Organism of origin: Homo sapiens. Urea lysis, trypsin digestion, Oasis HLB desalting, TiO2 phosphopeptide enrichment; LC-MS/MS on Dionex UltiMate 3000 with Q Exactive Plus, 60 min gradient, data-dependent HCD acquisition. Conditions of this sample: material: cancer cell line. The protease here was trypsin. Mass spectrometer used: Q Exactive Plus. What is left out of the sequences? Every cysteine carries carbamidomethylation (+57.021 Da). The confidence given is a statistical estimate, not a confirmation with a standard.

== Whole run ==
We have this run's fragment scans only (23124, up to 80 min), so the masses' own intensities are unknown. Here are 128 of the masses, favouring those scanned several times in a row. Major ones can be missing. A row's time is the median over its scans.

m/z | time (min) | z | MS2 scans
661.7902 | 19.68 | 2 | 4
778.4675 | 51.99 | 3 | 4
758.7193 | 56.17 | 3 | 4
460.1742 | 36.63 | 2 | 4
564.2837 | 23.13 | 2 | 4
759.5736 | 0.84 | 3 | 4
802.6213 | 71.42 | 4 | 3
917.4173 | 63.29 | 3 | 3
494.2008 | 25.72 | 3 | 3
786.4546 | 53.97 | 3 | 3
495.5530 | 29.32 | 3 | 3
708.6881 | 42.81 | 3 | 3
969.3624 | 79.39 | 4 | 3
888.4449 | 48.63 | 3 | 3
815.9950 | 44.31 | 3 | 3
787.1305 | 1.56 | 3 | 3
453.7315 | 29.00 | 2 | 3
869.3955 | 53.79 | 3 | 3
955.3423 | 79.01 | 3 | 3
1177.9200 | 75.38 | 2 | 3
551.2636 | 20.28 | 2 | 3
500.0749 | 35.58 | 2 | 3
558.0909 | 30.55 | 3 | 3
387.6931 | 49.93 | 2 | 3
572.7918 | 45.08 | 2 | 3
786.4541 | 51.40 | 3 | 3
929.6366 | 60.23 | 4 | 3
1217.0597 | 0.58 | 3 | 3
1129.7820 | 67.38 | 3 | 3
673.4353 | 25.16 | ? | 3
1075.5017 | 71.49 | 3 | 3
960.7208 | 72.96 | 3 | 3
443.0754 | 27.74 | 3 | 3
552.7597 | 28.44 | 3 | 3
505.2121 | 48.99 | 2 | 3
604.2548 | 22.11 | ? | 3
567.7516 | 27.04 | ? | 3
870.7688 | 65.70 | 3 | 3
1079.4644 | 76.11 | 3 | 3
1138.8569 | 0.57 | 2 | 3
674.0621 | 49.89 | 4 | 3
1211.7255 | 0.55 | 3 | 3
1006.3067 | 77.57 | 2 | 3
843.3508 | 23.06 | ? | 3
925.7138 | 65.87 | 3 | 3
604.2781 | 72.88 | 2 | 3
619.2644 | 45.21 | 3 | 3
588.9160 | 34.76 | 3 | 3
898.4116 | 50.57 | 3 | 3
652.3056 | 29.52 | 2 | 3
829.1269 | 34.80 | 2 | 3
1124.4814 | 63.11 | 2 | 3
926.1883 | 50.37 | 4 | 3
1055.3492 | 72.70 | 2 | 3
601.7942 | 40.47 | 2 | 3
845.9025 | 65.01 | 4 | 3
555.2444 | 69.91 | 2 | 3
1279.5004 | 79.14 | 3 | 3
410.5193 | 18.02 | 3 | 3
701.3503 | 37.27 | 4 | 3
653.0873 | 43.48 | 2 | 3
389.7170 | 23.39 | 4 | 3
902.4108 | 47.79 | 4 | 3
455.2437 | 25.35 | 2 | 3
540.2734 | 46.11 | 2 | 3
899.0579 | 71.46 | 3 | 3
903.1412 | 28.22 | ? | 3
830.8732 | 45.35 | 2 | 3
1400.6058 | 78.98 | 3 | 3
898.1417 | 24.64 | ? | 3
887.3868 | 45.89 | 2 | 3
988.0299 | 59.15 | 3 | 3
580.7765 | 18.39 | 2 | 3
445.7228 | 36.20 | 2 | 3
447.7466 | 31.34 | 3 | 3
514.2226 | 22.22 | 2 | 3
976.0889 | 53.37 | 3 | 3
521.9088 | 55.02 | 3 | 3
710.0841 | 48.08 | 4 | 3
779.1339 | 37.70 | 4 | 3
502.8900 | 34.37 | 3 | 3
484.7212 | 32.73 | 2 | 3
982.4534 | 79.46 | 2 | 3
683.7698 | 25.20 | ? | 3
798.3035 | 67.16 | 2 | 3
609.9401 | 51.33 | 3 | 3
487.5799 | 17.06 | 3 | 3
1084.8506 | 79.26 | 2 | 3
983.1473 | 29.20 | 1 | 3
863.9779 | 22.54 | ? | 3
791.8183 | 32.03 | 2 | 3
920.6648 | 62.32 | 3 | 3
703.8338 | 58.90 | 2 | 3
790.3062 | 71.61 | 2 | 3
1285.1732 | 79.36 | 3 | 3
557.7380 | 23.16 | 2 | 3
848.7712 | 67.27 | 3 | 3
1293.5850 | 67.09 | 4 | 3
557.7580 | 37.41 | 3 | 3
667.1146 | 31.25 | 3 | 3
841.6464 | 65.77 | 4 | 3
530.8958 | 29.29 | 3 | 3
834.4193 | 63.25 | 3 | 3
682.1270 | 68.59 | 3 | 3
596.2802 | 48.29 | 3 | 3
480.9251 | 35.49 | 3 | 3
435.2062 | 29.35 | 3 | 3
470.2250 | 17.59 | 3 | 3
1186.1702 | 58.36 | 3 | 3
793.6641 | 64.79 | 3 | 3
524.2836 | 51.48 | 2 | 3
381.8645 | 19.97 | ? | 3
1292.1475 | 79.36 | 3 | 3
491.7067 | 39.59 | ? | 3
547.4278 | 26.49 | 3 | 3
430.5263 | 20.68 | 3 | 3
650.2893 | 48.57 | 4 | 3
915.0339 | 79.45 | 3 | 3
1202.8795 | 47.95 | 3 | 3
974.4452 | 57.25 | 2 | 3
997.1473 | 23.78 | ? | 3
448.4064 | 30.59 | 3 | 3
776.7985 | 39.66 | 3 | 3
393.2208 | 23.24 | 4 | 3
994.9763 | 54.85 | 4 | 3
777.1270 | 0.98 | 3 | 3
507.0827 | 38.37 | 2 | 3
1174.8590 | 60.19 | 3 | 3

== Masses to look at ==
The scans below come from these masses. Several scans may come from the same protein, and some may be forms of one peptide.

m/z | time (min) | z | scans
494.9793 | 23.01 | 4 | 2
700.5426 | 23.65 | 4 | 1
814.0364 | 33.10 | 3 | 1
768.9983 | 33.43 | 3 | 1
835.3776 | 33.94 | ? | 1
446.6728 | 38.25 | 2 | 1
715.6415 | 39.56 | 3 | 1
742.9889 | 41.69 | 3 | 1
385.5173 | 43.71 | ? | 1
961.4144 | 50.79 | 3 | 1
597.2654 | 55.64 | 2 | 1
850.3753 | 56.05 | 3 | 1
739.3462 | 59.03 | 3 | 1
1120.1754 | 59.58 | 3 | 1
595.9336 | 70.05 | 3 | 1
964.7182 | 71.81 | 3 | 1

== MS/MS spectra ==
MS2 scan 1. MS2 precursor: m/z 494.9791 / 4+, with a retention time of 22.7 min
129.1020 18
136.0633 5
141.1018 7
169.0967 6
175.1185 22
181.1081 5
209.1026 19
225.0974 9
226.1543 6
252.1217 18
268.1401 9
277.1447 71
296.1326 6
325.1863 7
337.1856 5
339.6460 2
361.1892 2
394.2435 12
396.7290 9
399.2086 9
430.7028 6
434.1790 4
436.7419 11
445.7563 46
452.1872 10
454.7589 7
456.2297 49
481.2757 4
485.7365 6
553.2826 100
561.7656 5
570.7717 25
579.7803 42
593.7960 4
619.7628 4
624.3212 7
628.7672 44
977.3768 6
Marked peaks: 141.1018: int(PA-CO) | 169.0967: int(PA) | 175.1185: y1 | 181.1081: a2 | 209.1026: b2 | 225.0974: int(SH) | 226.1543: int(PK) | 268.1401: a3 | 277.1447: y5^2+ | 296.1326: b3 | 337.1856: int(PAPA) | 339.6460: b7-H3PO4^2+ | 361.1892: y7^2+ | 394.2435: int(PKPA) | 399.2086: y3 | 452.1872: b5-H3PO4 | 456.2297: y4 | 553.2826: y5 | 579.7803: b12-H3PO4^2+ | 619.7628: b12-H2O^2+ | 624.3212: y6 | 628.7672: b12^2+
Putative peptide: HASSS(+79.97)PESPKPAPAPGSHR, probability 45%; alternatively HASSSPES(+79.97)PKPAPAPGSHR, probability 35%; alternatively HASS(+79.97)SPESPKPAPAPGSHR, probability 15%
Source protein: Serine/arginine repetitive matrix protein 2 (SRRM2, Q9UQ35)

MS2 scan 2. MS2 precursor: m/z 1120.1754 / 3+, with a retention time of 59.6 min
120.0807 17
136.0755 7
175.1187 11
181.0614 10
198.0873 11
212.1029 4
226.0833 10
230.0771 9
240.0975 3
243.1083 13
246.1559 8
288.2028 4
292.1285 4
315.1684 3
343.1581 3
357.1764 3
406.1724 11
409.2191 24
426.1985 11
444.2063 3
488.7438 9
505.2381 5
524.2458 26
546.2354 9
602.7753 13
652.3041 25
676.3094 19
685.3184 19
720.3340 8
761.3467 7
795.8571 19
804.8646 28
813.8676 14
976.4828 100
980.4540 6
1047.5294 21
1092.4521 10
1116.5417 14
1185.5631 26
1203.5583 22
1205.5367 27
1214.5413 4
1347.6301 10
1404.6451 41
Marked peaks: 120.0807: F immonium | 136.0755: Y immonium | 175.1187: y1 | 212.1029: int(NP) | 226.0833: b2-NH3 | 243.1083: b2 | 246.1559: y2 | 315.1684: int(LGGS) | 357.1764: int(LQD) | 409.2191: y3 | 488.7438: y8^2+ | 524.2458: y4 | 546.2354: b11-H2O^2+ | 602.7753: b12-H2O^2+ | 652.3041: y5 | 676.3094: b13-H2O^2+ | 685.3184: b13^2+ | 813.8676: b16-H2O^2+ | 976.4828: y8 | 1047.5294: y9 | 1092.4521: b11-NH3 | 1116.5417: y10-H3PO4 | 1205.5367: b12-NH3 | 1347.6301: y13-H3PO4 | 1404.6451: y14-H3PO4
Putative peptide: QNPTVGSHCAGLFSTSVLGGSSS(+79.97)APNLQDYAR, probability 70%; alternatively QNPTVGSHCAGLFSTSVLGGSS(+79.97)SAPNLQDYAR, probability 10%; alternatively QNPTVGSHCAGLFSTSVLGGS(+79.97)SSAPNLQDYAR, probability 5%
Source protein: Inositol hexakisphosphate and diphosphoinositol-pentakisphosphate kinase 2 (PPIP5K2, O43314)

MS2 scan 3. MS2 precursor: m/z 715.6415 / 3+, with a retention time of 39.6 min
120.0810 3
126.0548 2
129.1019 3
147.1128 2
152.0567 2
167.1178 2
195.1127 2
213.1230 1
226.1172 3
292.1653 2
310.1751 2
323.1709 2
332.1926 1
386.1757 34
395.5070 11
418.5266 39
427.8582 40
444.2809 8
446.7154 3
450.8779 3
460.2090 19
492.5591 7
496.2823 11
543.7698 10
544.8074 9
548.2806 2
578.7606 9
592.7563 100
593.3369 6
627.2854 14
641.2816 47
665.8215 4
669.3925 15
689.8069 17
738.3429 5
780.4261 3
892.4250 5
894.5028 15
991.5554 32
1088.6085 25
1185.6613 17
Marked peaks: none made
Putative peptide: unassigned

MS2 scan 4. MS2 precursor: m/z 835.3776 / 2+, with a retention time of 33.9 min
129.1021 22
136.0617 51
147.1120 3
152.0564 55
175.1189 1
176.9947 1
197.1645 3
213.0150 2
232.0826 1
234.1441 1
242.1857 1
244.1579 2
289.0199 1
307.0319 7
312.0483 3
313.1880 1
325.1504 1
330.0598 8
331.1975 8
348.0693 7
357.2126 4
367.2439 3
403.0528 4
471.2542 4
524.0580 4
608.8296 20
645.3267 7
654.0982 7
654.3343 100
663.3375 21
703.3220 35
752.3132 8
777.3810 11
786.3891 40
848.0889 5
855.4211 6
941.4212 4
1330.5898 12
Marked peaks: 129.1021: y1-H2O | 147.1120: y1 | 234.1441: y2 | 242.1857: b2 | 313.1880: y3-H2O | 331.1975: y3 | 357.2126: b3 | 471.2542: y5-H3PO4 | 786.3891: prec-H3PO4^2+ | 855.4211: y9-H3PO4 | 1330.5898: y14-H3PO4
Putative peptide: KIDAGTMAEPSAS(+79.97)PSK, probability 75%; alternatively KIDAGTMAEPS(+79.97)ASPSK, probability 10%
Source protein: Uncharacterized protein C9orf40 (C9orf40, Q8IXQ3)

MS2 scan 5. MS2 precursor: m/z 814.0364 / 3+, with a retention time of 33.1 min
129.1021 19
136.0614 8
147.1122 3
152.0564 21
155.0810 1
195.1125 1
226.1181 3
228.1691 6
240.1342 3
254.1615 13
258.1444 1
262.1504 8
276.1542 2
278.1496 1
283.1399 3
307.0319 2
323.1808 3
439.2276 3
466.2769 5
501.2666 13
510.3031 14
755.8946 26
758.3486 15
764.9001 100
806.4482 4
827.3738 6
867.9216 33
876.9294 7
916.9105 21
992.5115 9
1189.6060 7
Marked peaks: 129.1021: y1-H2O | 147.1122: y1 | 228.1691: b2 | 258.1444: y2-H2O | 276.1542: y2 | 501.2666: y4 | 510.3031: b5-H3PO4 | 758.3486: y6 | 827.3738: y7-H3PO4 | 867.9216: y17-H3PO4^2+ | 916.9105: y17^2+
Putative peptide: VKAQT(+79.97)PPGPSLSGSKS(+79.97)PCPQEK, probability 75%; alternatively VKAQT(+79.97)PPGPSLSGS(+79.97)KSPCPQEK, probability 5%
Source protein: Serine/arginine repetitive matrix protein 2 (SRRM2, Q9UQ35), if the peptide is right

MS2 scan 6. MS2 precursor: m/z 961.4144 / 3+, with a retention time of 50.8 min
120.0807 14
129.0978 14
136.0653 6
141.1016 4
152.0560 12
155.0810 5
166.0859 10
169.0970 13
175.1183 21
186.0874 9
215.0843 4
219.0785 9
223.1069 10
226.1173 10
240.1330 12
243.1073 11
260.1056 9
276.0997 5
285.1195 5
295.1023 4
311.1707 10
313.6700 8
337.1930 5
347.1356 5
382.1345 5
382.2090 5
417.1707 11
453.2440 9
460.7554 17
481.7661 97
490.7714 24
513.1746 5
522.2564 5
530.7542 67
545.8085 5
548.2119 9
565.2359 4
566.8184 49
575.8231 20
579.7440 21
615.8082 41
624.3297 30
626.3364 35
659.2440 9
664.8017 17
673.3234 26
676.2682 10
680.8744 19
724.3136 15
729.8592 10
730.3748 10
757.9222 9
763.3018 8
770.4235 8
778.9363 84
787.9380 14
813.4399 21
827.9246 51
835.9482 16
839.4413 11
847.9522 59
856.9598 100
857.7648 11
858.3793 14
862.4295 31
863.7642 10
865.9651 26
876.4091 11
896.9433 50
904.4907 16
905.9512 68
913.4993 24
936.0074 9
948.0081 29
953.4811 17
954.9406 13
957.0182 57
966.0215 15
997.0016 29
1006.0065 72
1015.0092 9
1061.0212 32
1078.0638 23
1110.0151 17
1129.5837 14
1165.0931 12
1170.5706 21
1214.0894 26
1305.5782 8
Marked peaks: 175.1183: y1 | 260.1056: b3 | 276.0997: int(GMS) | 313.6700: y5-H3PO4^2+ | 347.1356: b4 | 417.1707: int(SSNQ) | 530.7542: y8-H3PO4^2+ | 548.2119: b6 | 579.7440: y8^2+ | 615.8082: y10-H3PO4^2+ | 626.3364: y5-H3PO4 | 659.2440: b7-NH3 | 664.8017: y10^2+ | 673.3234: y11-H3PO4^2+ | 676.2682: b7 | 724.3136: y5 | 729.8592: y12-H3PO4^2+ | 763.3018: b8 | 827.9246: y14-H3PO4^2+ | 858.3793: b9-H2O | 954.9406: y16-H3PO4^2+ | 1305.5782: b24-H3PO4^2+
Putative peptide: AGMSSNQSISS(+79.97)PVLDAVPRT(+79.97)PS(+79.97)RER, probability 85%; alternatively AGMSSNQSIS(+79.97)SPVLDAVPRT(+79.97)PS(+79.97)RER, probability 10%
Source protein: Serine/arginine repetitive matrix protein 2 (SRRM2, Q9UQ35)

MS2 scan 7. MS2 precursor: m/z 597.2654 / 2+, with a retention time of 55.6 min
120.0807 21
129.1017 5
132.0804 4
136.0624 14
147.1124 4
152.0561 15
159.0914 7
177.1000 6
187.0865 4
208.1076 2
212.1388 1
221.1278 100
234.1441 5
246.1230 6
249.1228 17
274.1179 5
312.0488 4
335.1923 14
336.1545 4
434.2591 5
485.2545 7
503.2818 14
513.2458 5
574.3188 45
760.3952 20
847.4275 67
Marked peaks: 120.0807: F immonium | 129.1017: y1-H2O | 147.1124: y1 | 159.0914: W immonium | 221.1278: a2 | 234.1441: y2 | 246.1230: int(SW-CO) | 249.1228: b2 | 274.1179: int(SW) | 335.1923: y3 | 336.1545: b3 | 434.2591: y4 | 503.2818: y5-H3PO4 | 574.3188: y6-H3PO4 | 760.3952: y7-H3PO4 | 847.4275: y8-H3PO4
Putative peptide: TFSWAS(+79.97)VTSK, probability 99%
Source protein: Ras GTPase-activating protein-binding protein 1 (G3BP1, Q13283)

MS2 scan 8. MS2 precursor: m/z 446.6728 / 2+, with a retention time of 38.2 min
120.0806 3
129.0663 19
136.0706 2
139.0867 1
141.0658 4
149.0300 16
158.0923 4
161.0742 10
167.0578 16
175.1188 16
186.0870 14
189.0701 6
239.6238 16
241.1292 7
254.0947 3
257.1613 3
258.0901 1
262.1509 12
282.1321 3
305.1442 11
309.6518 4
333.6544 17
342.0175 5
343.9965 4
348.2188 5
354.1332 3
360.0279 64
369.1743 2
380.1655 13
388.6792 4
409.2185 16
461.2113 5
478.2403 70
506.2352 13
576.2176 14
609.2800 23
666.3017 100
Marked peaks: 120.0806: F immonium | 129.0663: b2 | 158.0923: a3 | 161.0742: int(GM-CO) | 175.1188: y1 | 186.0870: b3 | 189.0701: int(GM) | 239.6238: y4-H3PO4^2+ | 262.1509: y2 | 305.1442: y5-H3PO4^2+ | 333.6544: y6-H3PO4^2+ | 354.1332: y5^2+ | 369.1743: y7-H3PO4^2+ | 409.2185: y3 | 478.2403: y4-H3PO4 | 576.2176: y4 | 609.2800: y5-H3PO4 | 666.3017: y6-H3PO4
Putative peptide: GAGMS(+79.97)FSR, probability 99%
Source protein: E3 ubiquitin-protein ligase RNF123 (RNF123, Q5XPI4)

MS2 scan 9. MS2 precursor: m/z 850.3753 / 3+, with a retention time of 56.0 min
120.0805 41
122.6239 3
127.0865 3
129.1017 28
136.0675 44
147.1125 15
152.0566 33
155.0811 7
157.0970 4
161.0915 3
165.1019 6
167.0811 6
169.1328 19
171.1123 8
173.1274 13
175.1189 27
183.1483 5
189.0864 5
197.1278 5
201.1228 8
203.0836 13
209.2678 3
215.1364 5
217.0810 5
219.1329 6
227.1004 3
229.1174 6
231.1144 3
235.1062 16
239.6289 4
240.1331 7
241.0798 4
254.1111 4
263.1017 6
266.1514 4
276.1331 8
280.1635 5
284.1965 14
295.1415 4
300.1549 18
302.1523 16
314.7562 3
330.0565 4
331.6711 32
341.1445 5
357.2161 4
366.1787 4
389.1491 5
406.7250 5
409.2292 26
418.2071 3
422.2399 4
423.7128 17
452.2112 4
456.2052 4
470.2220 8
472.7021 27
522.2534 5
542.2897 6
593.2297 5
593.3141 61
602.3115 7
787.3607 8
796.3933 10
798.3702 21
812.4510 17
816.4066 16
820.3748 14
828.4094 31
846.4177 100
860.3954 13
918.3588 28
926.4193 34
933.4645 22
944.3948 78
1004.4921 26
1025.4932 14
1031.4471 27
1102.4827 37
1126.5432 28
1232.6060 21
Marked peaks: 120.0805: F immonium | 175.1189: y1 | 201.1228: int(LD-CO) | 229.1174: int(LD) | 235.1062: int(DF-CO) | 239.6289: y4-H2O^2+ | 263.1017: int(DF) | 276.1331: int(FQ) | 300.1549: int(ALD) | 331.6711: y6-H3PO4^2+ | 409.2292: y3 | 423.7128: y8-H3PO4^2+ | 472.7021: y8^2+ | 542.2897: b6-H3PO4 | 593.3141: y5 | 820.3748: b8-H3PO4 | 846.4177: y8-H3PO4 | 918.3588: b8 | 933.4645: b9-H3PO4 | 944.3948: y8 | 1004.4921: b10-H3PO4 | 1031.4471: b9 | 1102.4827: b10 | 1232.6060: b12-H3PO4
Putative peptide: KS(+79.97)TGSVDYLALDFQPSS(+79.97)PSPHR, probability 40%; alternatively KSTGS(+79.97)VDYLALDFQPSS(+79.97)PSPHR, probability 35%; alternatively KST(+79.97)GSVDYLALDFQPSS(+79.97)PSPHR, probability 10%
Source protein: GRB2-associated-binding protein 2 (GAB2, Q9UQC2)

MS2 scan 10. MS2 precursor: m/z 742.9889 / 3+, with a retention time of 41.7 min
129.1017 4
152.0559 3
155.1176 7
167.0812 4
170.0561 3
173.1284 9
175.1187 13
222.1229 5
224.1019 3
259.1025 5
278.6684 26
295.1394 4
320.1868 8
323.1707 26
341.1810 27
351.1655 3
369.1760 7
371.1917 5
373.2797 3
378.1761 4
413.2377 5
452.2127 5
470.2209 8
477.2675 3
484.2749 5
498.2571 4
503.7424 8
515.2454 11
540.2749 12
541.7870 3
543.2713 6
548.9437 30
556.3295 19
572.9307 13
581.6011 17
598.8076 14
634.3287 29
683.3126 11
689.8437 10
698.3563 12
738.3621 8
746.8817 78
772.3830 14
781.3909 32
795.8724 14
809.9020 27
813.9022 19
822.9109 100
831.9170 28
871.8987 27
Marked peaks: 175.1187: y1 | 278.6684: y4^2+ | 320.1868: y5-H3PO4^2+ | 341.1810: a4 | 351.1655: b4-H2O | 369.1760: b4 | 413.2377: y7-H3PO4^2+ | 452.2127: b5-H2O | 470.2209: b5 | 477.2675: y8-H3PO4^2+ | 541.7870: y9-H3PO4^2+ | 556.3295: y4 | 598.8076: y10-H3PO4^2+ | 634.3287: y11-H3PO4^2+ | 683.3126: y11^2+ | 698.3563: y12-H3PO4^2+ | 746.8817: y13-H3PO4^2+ | 795.8724: y13^2+
Putative peptide: (-17.03)-QGSITS(+79.97)PQANEQSVT(+79.97)PQRR, probability 80%; alternatively (-17.03)-QGS(+79.97)ITSPQANEQSVT(+79.97)PQRR, probability 10%; alternatively (-17.03)-QGSITS(+79.97)PQANEQS(+79.97)VTPQRR, probability 5%
Source protein: Serine/arginine repetitive matrix protein 2 (SRRM2, Q9UQ35)

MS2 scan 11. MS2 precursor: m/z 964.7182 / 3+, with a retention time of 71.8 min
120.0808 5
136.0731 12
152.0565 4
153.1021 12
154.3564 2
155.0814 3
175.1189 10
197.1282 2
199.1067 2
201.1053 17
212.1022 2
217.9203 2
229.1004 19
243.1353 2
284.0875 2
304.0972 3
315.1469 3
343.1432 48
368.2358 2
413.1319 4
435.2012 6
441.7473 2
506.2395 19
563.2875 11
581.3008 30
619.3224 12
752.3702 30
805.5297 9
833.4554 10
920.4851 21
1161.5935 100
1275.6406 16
Marked peaks: 155.0814: int(PG) | 175.1189: y1 | 197.1282: int(VP) | 212.1022: int(NP) | 435.2012: y3 | 506.2395: y4 | 581.3008: y11^2+ | 619.3224: y5 | 833.4554: y7 | 920.4851: y8 | 1161.5935: y11 | 1275.6406: y12
Putative peptide: S(+79.97)DSTNSEDNY(+79.97)VPM(+15.99)NPGSSTLLAMER isolated at M+1, probability 15%; alternatively SDS(+79.97)TNSEDNY(+79.97)VPM(+15.99)NPGSSTLLAMER isolated at M+1, probability 10%; alternatively SDSTNS(+79.97)EDNY(+79.97)VPM(+15.99)NPGSSTLLAMER isolated at M+1, probability 10%; alternatively S(+79.97)DSTNS(+79.97)EDNYVPM(+15.99)NPGSSTLLAMER isolated at M+1, probability 10%
Source protein: GRB2-associated-binding protein 2 (GAB2, Q9UQC2), if the peptide is right

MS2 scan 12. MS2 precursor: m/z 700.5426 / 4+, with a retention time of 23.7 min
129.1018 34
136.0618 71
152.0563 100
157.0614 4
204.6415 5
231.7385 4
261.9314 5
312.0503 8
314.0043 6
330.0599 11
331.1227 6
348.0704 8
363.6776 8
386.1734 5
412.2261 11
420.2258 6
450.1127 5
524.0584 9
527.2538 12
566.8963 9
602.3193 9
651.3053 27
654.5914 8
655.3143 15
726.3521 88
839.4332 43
Marked peaks: 129.1018: y1-H2O | 331.1227: int(ENS) | 363.6776: y6^2+ | 412.2261: y3 | 420.2258: y7^2+ | 527.2538: y4 | 655.3143: y5 | 726.3521: y6 | 839.4332: y7
Putative peptide: KSDGACDS(+79.97)PSSDKENSSQIAQDHQK, probability 30%; alternatively KSDGACDSPSSDKENS(+79.97)SQIAQDHQK, probability 5%; alternatively KSDGACDSPS(+79.97)SDKENSSQIAQDHQK, probability 5%; alternatively KS(+79.97)DGACDSPSSDKENSSQIAQDHQK, probability 5%
Source protein: Tyrosine-protein kinase BAZ1B (BAZ1B, Q9UIG0), if the peptide is right

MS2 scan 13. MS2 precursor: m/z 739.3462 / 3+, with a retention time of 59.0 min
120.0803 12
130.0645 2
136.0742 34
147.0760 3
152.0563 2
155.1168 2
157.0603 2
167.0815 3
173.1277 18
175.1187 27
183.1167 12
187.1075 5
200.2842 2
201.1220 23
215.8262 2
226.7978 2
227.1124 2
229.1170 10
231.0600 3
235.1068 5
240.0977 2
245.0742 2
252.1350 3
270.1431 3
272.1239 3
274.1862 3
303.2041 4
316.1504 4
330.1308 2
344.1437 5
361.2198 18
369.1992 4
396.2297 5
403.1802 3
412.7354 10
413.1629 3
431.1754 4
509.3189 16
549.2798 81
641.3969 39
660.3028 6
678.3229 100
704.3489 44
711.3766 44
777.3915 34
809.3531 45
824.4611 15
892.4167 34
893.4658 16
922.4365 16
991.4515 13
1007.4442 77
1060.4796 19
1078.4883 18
Marked peaks: 120.0803: b2-NH3^2+ | 173.1277: int(LS-CO) | 175.1187: y1 | 187.1075: int(SV) | 201.1220: int(LS) | 229.1170: int(DL) | 231.0600: int(DD) | 274.1862: y2 | 316.1504: int(LSD) | 330.1308: int(DDV) | 344.1437: int(LDD) | 361.2198: y3 | 403.1802: int(SDLS) | 412.7354: b8-H3PO4^2+ | 431.1754: int(SLDD) | 509.3189: b5-H3PO4 | 549.2798: y5 | 678.3229: y6 | 711.3766: b7-H3PO4 | 777.3915: y7 | 809.3531: b7 | 824.4611: b8-H3PO4 | 892.4167: y8 | 922.4365: b8 | 991.4515: b9-H2O | 1007.4442: y9 | 1078.4883: b10-H2O
Putative peptide: VRAS(+79.97)LSDLSSLDDVEGMSVR, probability 95%
Source protein: E3 ubiquitin-protein ligase RNF34 (RNF34, Q969K3)

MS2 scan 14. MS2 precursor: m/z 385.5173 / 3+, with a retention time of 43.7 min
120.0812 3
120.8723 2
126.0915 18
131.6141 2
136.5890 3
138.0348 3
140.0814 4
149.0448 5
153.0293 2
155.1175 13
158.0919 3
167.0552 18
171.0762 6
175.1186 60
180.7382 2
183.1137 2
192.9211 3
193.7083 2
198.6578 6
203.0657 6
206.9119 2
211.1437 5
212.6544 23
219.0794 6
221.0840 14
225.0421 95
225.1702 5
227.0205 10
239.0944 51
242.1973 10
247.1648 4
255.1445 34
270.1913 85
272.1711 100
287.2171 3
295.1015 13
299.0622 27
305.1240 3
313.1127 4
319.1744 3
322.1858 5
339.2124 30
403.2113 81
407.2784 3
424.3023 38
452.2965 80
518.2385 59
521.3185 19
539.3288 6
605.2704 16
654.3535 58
Marked peaks: 136.5890: y2^2+ | 158.0919: y1-NH3 | 175.1186: y1 | 203.0657: int(SD) | 242.1973: a2 | 255.1445: y2-NH3 | 270.1913: b2 | 272.1711: y2 | 339.2124: b3-H3PO4 | 403.2113: y3 | 452.2965: b4-H3PO4 | 518.2385: y4 | 539.3288: b5-H3PO4 | 605.2704: y5 | 654.3535: b6-H3PO4
Putative peptide: RIS(+79.97)LSDMPR, probability 99%
Source protein: MYND-type zinc finger-containing chromatin reader ZMYND8 (ZMYND8, Q9ULU4)

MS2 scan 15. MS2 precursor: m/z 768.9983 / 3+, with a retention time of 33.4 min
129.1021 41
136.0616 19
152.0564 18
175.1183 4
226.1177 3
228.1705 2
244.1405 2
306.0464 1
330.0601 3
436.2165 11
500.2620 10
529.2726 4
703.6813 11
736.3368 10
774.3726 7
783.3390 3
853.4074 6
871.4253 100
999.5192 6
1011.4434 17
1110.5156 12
Marked peaks: 175.1183: y1 | 226.1177: int(PQ) | 228.1705: int(VK) | 244.1405: b2 | 436.2165: y8^2+ | 500.2620: y9^2+ | 529.2726: y4 | 736.3368: prec-H3PO4^3+ | 774.3726: y7 | 853.4074: y8-H2O | 871.4253: y8 | 999.5192: y9
Putative peptide: SRS(+79.97)GSS(+79.97)QELDVKPSASPQER, probability 30%; alternatively SRS(+79.97)GS(+79.97)SQELDVKPSASPQER, probability 30%; alternatively SRSGS(+79.97)S(+79.97)QELDVKPSASPQER, probability 25%
Source protein: Serine/arginine repetitive matrix protein 2 (SRRM2, Q9UQ35)

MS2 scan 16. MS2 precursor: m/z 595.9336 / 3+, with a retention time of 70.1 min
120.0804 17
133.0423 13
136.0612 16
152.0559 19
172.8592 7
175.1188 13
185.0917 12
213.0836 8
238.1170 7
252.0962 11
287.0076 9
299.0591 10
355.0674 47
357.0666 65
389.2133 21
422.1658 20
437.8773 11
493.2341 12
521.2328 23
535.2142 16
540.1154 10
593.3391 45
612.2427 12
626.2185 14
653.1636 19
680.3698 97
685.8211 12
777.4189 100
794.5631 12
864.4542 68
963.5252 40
Marked peaks: 120.0804: F immonium | 133.0423: C(cam) immonium | 175.1188: y1 | 185.0917: int(SP) | 389.2133: y7^2+ | 540.1154: int(CS(+79.97)PD) | 593.3391: y5 | 626.2185: b6-H3PO4 | 653.1636: b5 | 680.3698: y6 | 777.4189: y7 | 864.4542: y8 | 963.5252: y9
Putative peptide: (+42.01)-ACS(+79.97)PDAVVSPSSAFLR, probability 99%
Source protein: Isoform 2 of Phosphorylase b kinase regulatory subunit beta (PHKB, Q93100-2)

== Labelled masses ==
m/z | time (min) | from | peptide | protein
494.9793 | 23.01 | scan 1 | HASSS(+79.97)PESPKPAPAPGSHR (site uncertain) | SRRM2
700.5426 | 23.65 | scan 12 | KSDGACDS(+79.97)PSSDKENSSQIAQDHQK (only a guess) | BAZ1B, if the peptide is right
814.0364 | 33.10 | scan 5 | VKAQT(+79.97)PPGPSLSGSKS(+79.97)PCPQEK (uncertain) | SRRM2, if the peptide is right
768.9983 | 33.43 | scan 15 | SRS(+79.97)GSS(+79.97)QELDVKPSASPQER (site uncertain) | SRRM2
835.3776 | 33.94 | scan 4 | KIDAGTMAEPSAS(+79.97)PSK (site uncertain) | C9orf40
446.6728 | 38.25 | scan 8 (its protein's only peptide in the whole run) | GAGMS(+79.97)FSR | RNF123 (rests on one peptide)
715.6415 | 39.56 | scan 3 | unlabelled | -
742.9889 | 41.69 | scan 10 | (-17.03)-QGSITS(+79.97)PQANEQSVT(+79.97)PQRR (site uncertain) | SRRM2
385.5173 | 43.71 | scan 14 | RIS(+79.97)LSDMPR | ZMYND8
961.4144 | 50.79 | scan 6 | AGMSSNQSISS(+79.97)PVLDAVPRT(+79.97)PS(+79.97)RER (site uncertain) | SRRM2
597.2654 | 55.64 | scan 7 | TFSWAS(+79.97)VTSK | G3BP1
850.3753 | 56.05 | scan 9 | KS(+79.97)TGSVDYLALDFQPSS(+79.97)PSPHR (site uncertain) | GAB2
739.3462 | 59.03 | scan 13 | VRAS(+79.97)LSDLSSLDDVEGMSVR | RNF34
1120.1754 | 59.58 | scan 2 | QNPTVGSHCAGLFSTSVLGGSSS(+79.97)APNLQDYAR (site uncertain) | PPIP5K2
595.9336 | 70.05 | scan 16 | (+42.01)-ACS(+79.97)PDAVVSPSSAFLR | PHKB
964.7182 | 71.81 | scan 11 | S(+79.97)DSTNSEDNY(+79.97)VPM(+15.99)NPGSSTLLAMER isolated at M+1 (only a guess) | GAB2, if the peptide is right

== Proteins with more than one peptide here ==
- Scans 1, 6, 10 and 15: 4 peptides of Serine/arginine repetitive matrix protein 2 (SRRM2, Q9UQ35). These scans cover residues 433-451, 852-870, 1394-1418 and 1537-1556 of its 2752 residues. Scan 5 may belong here too.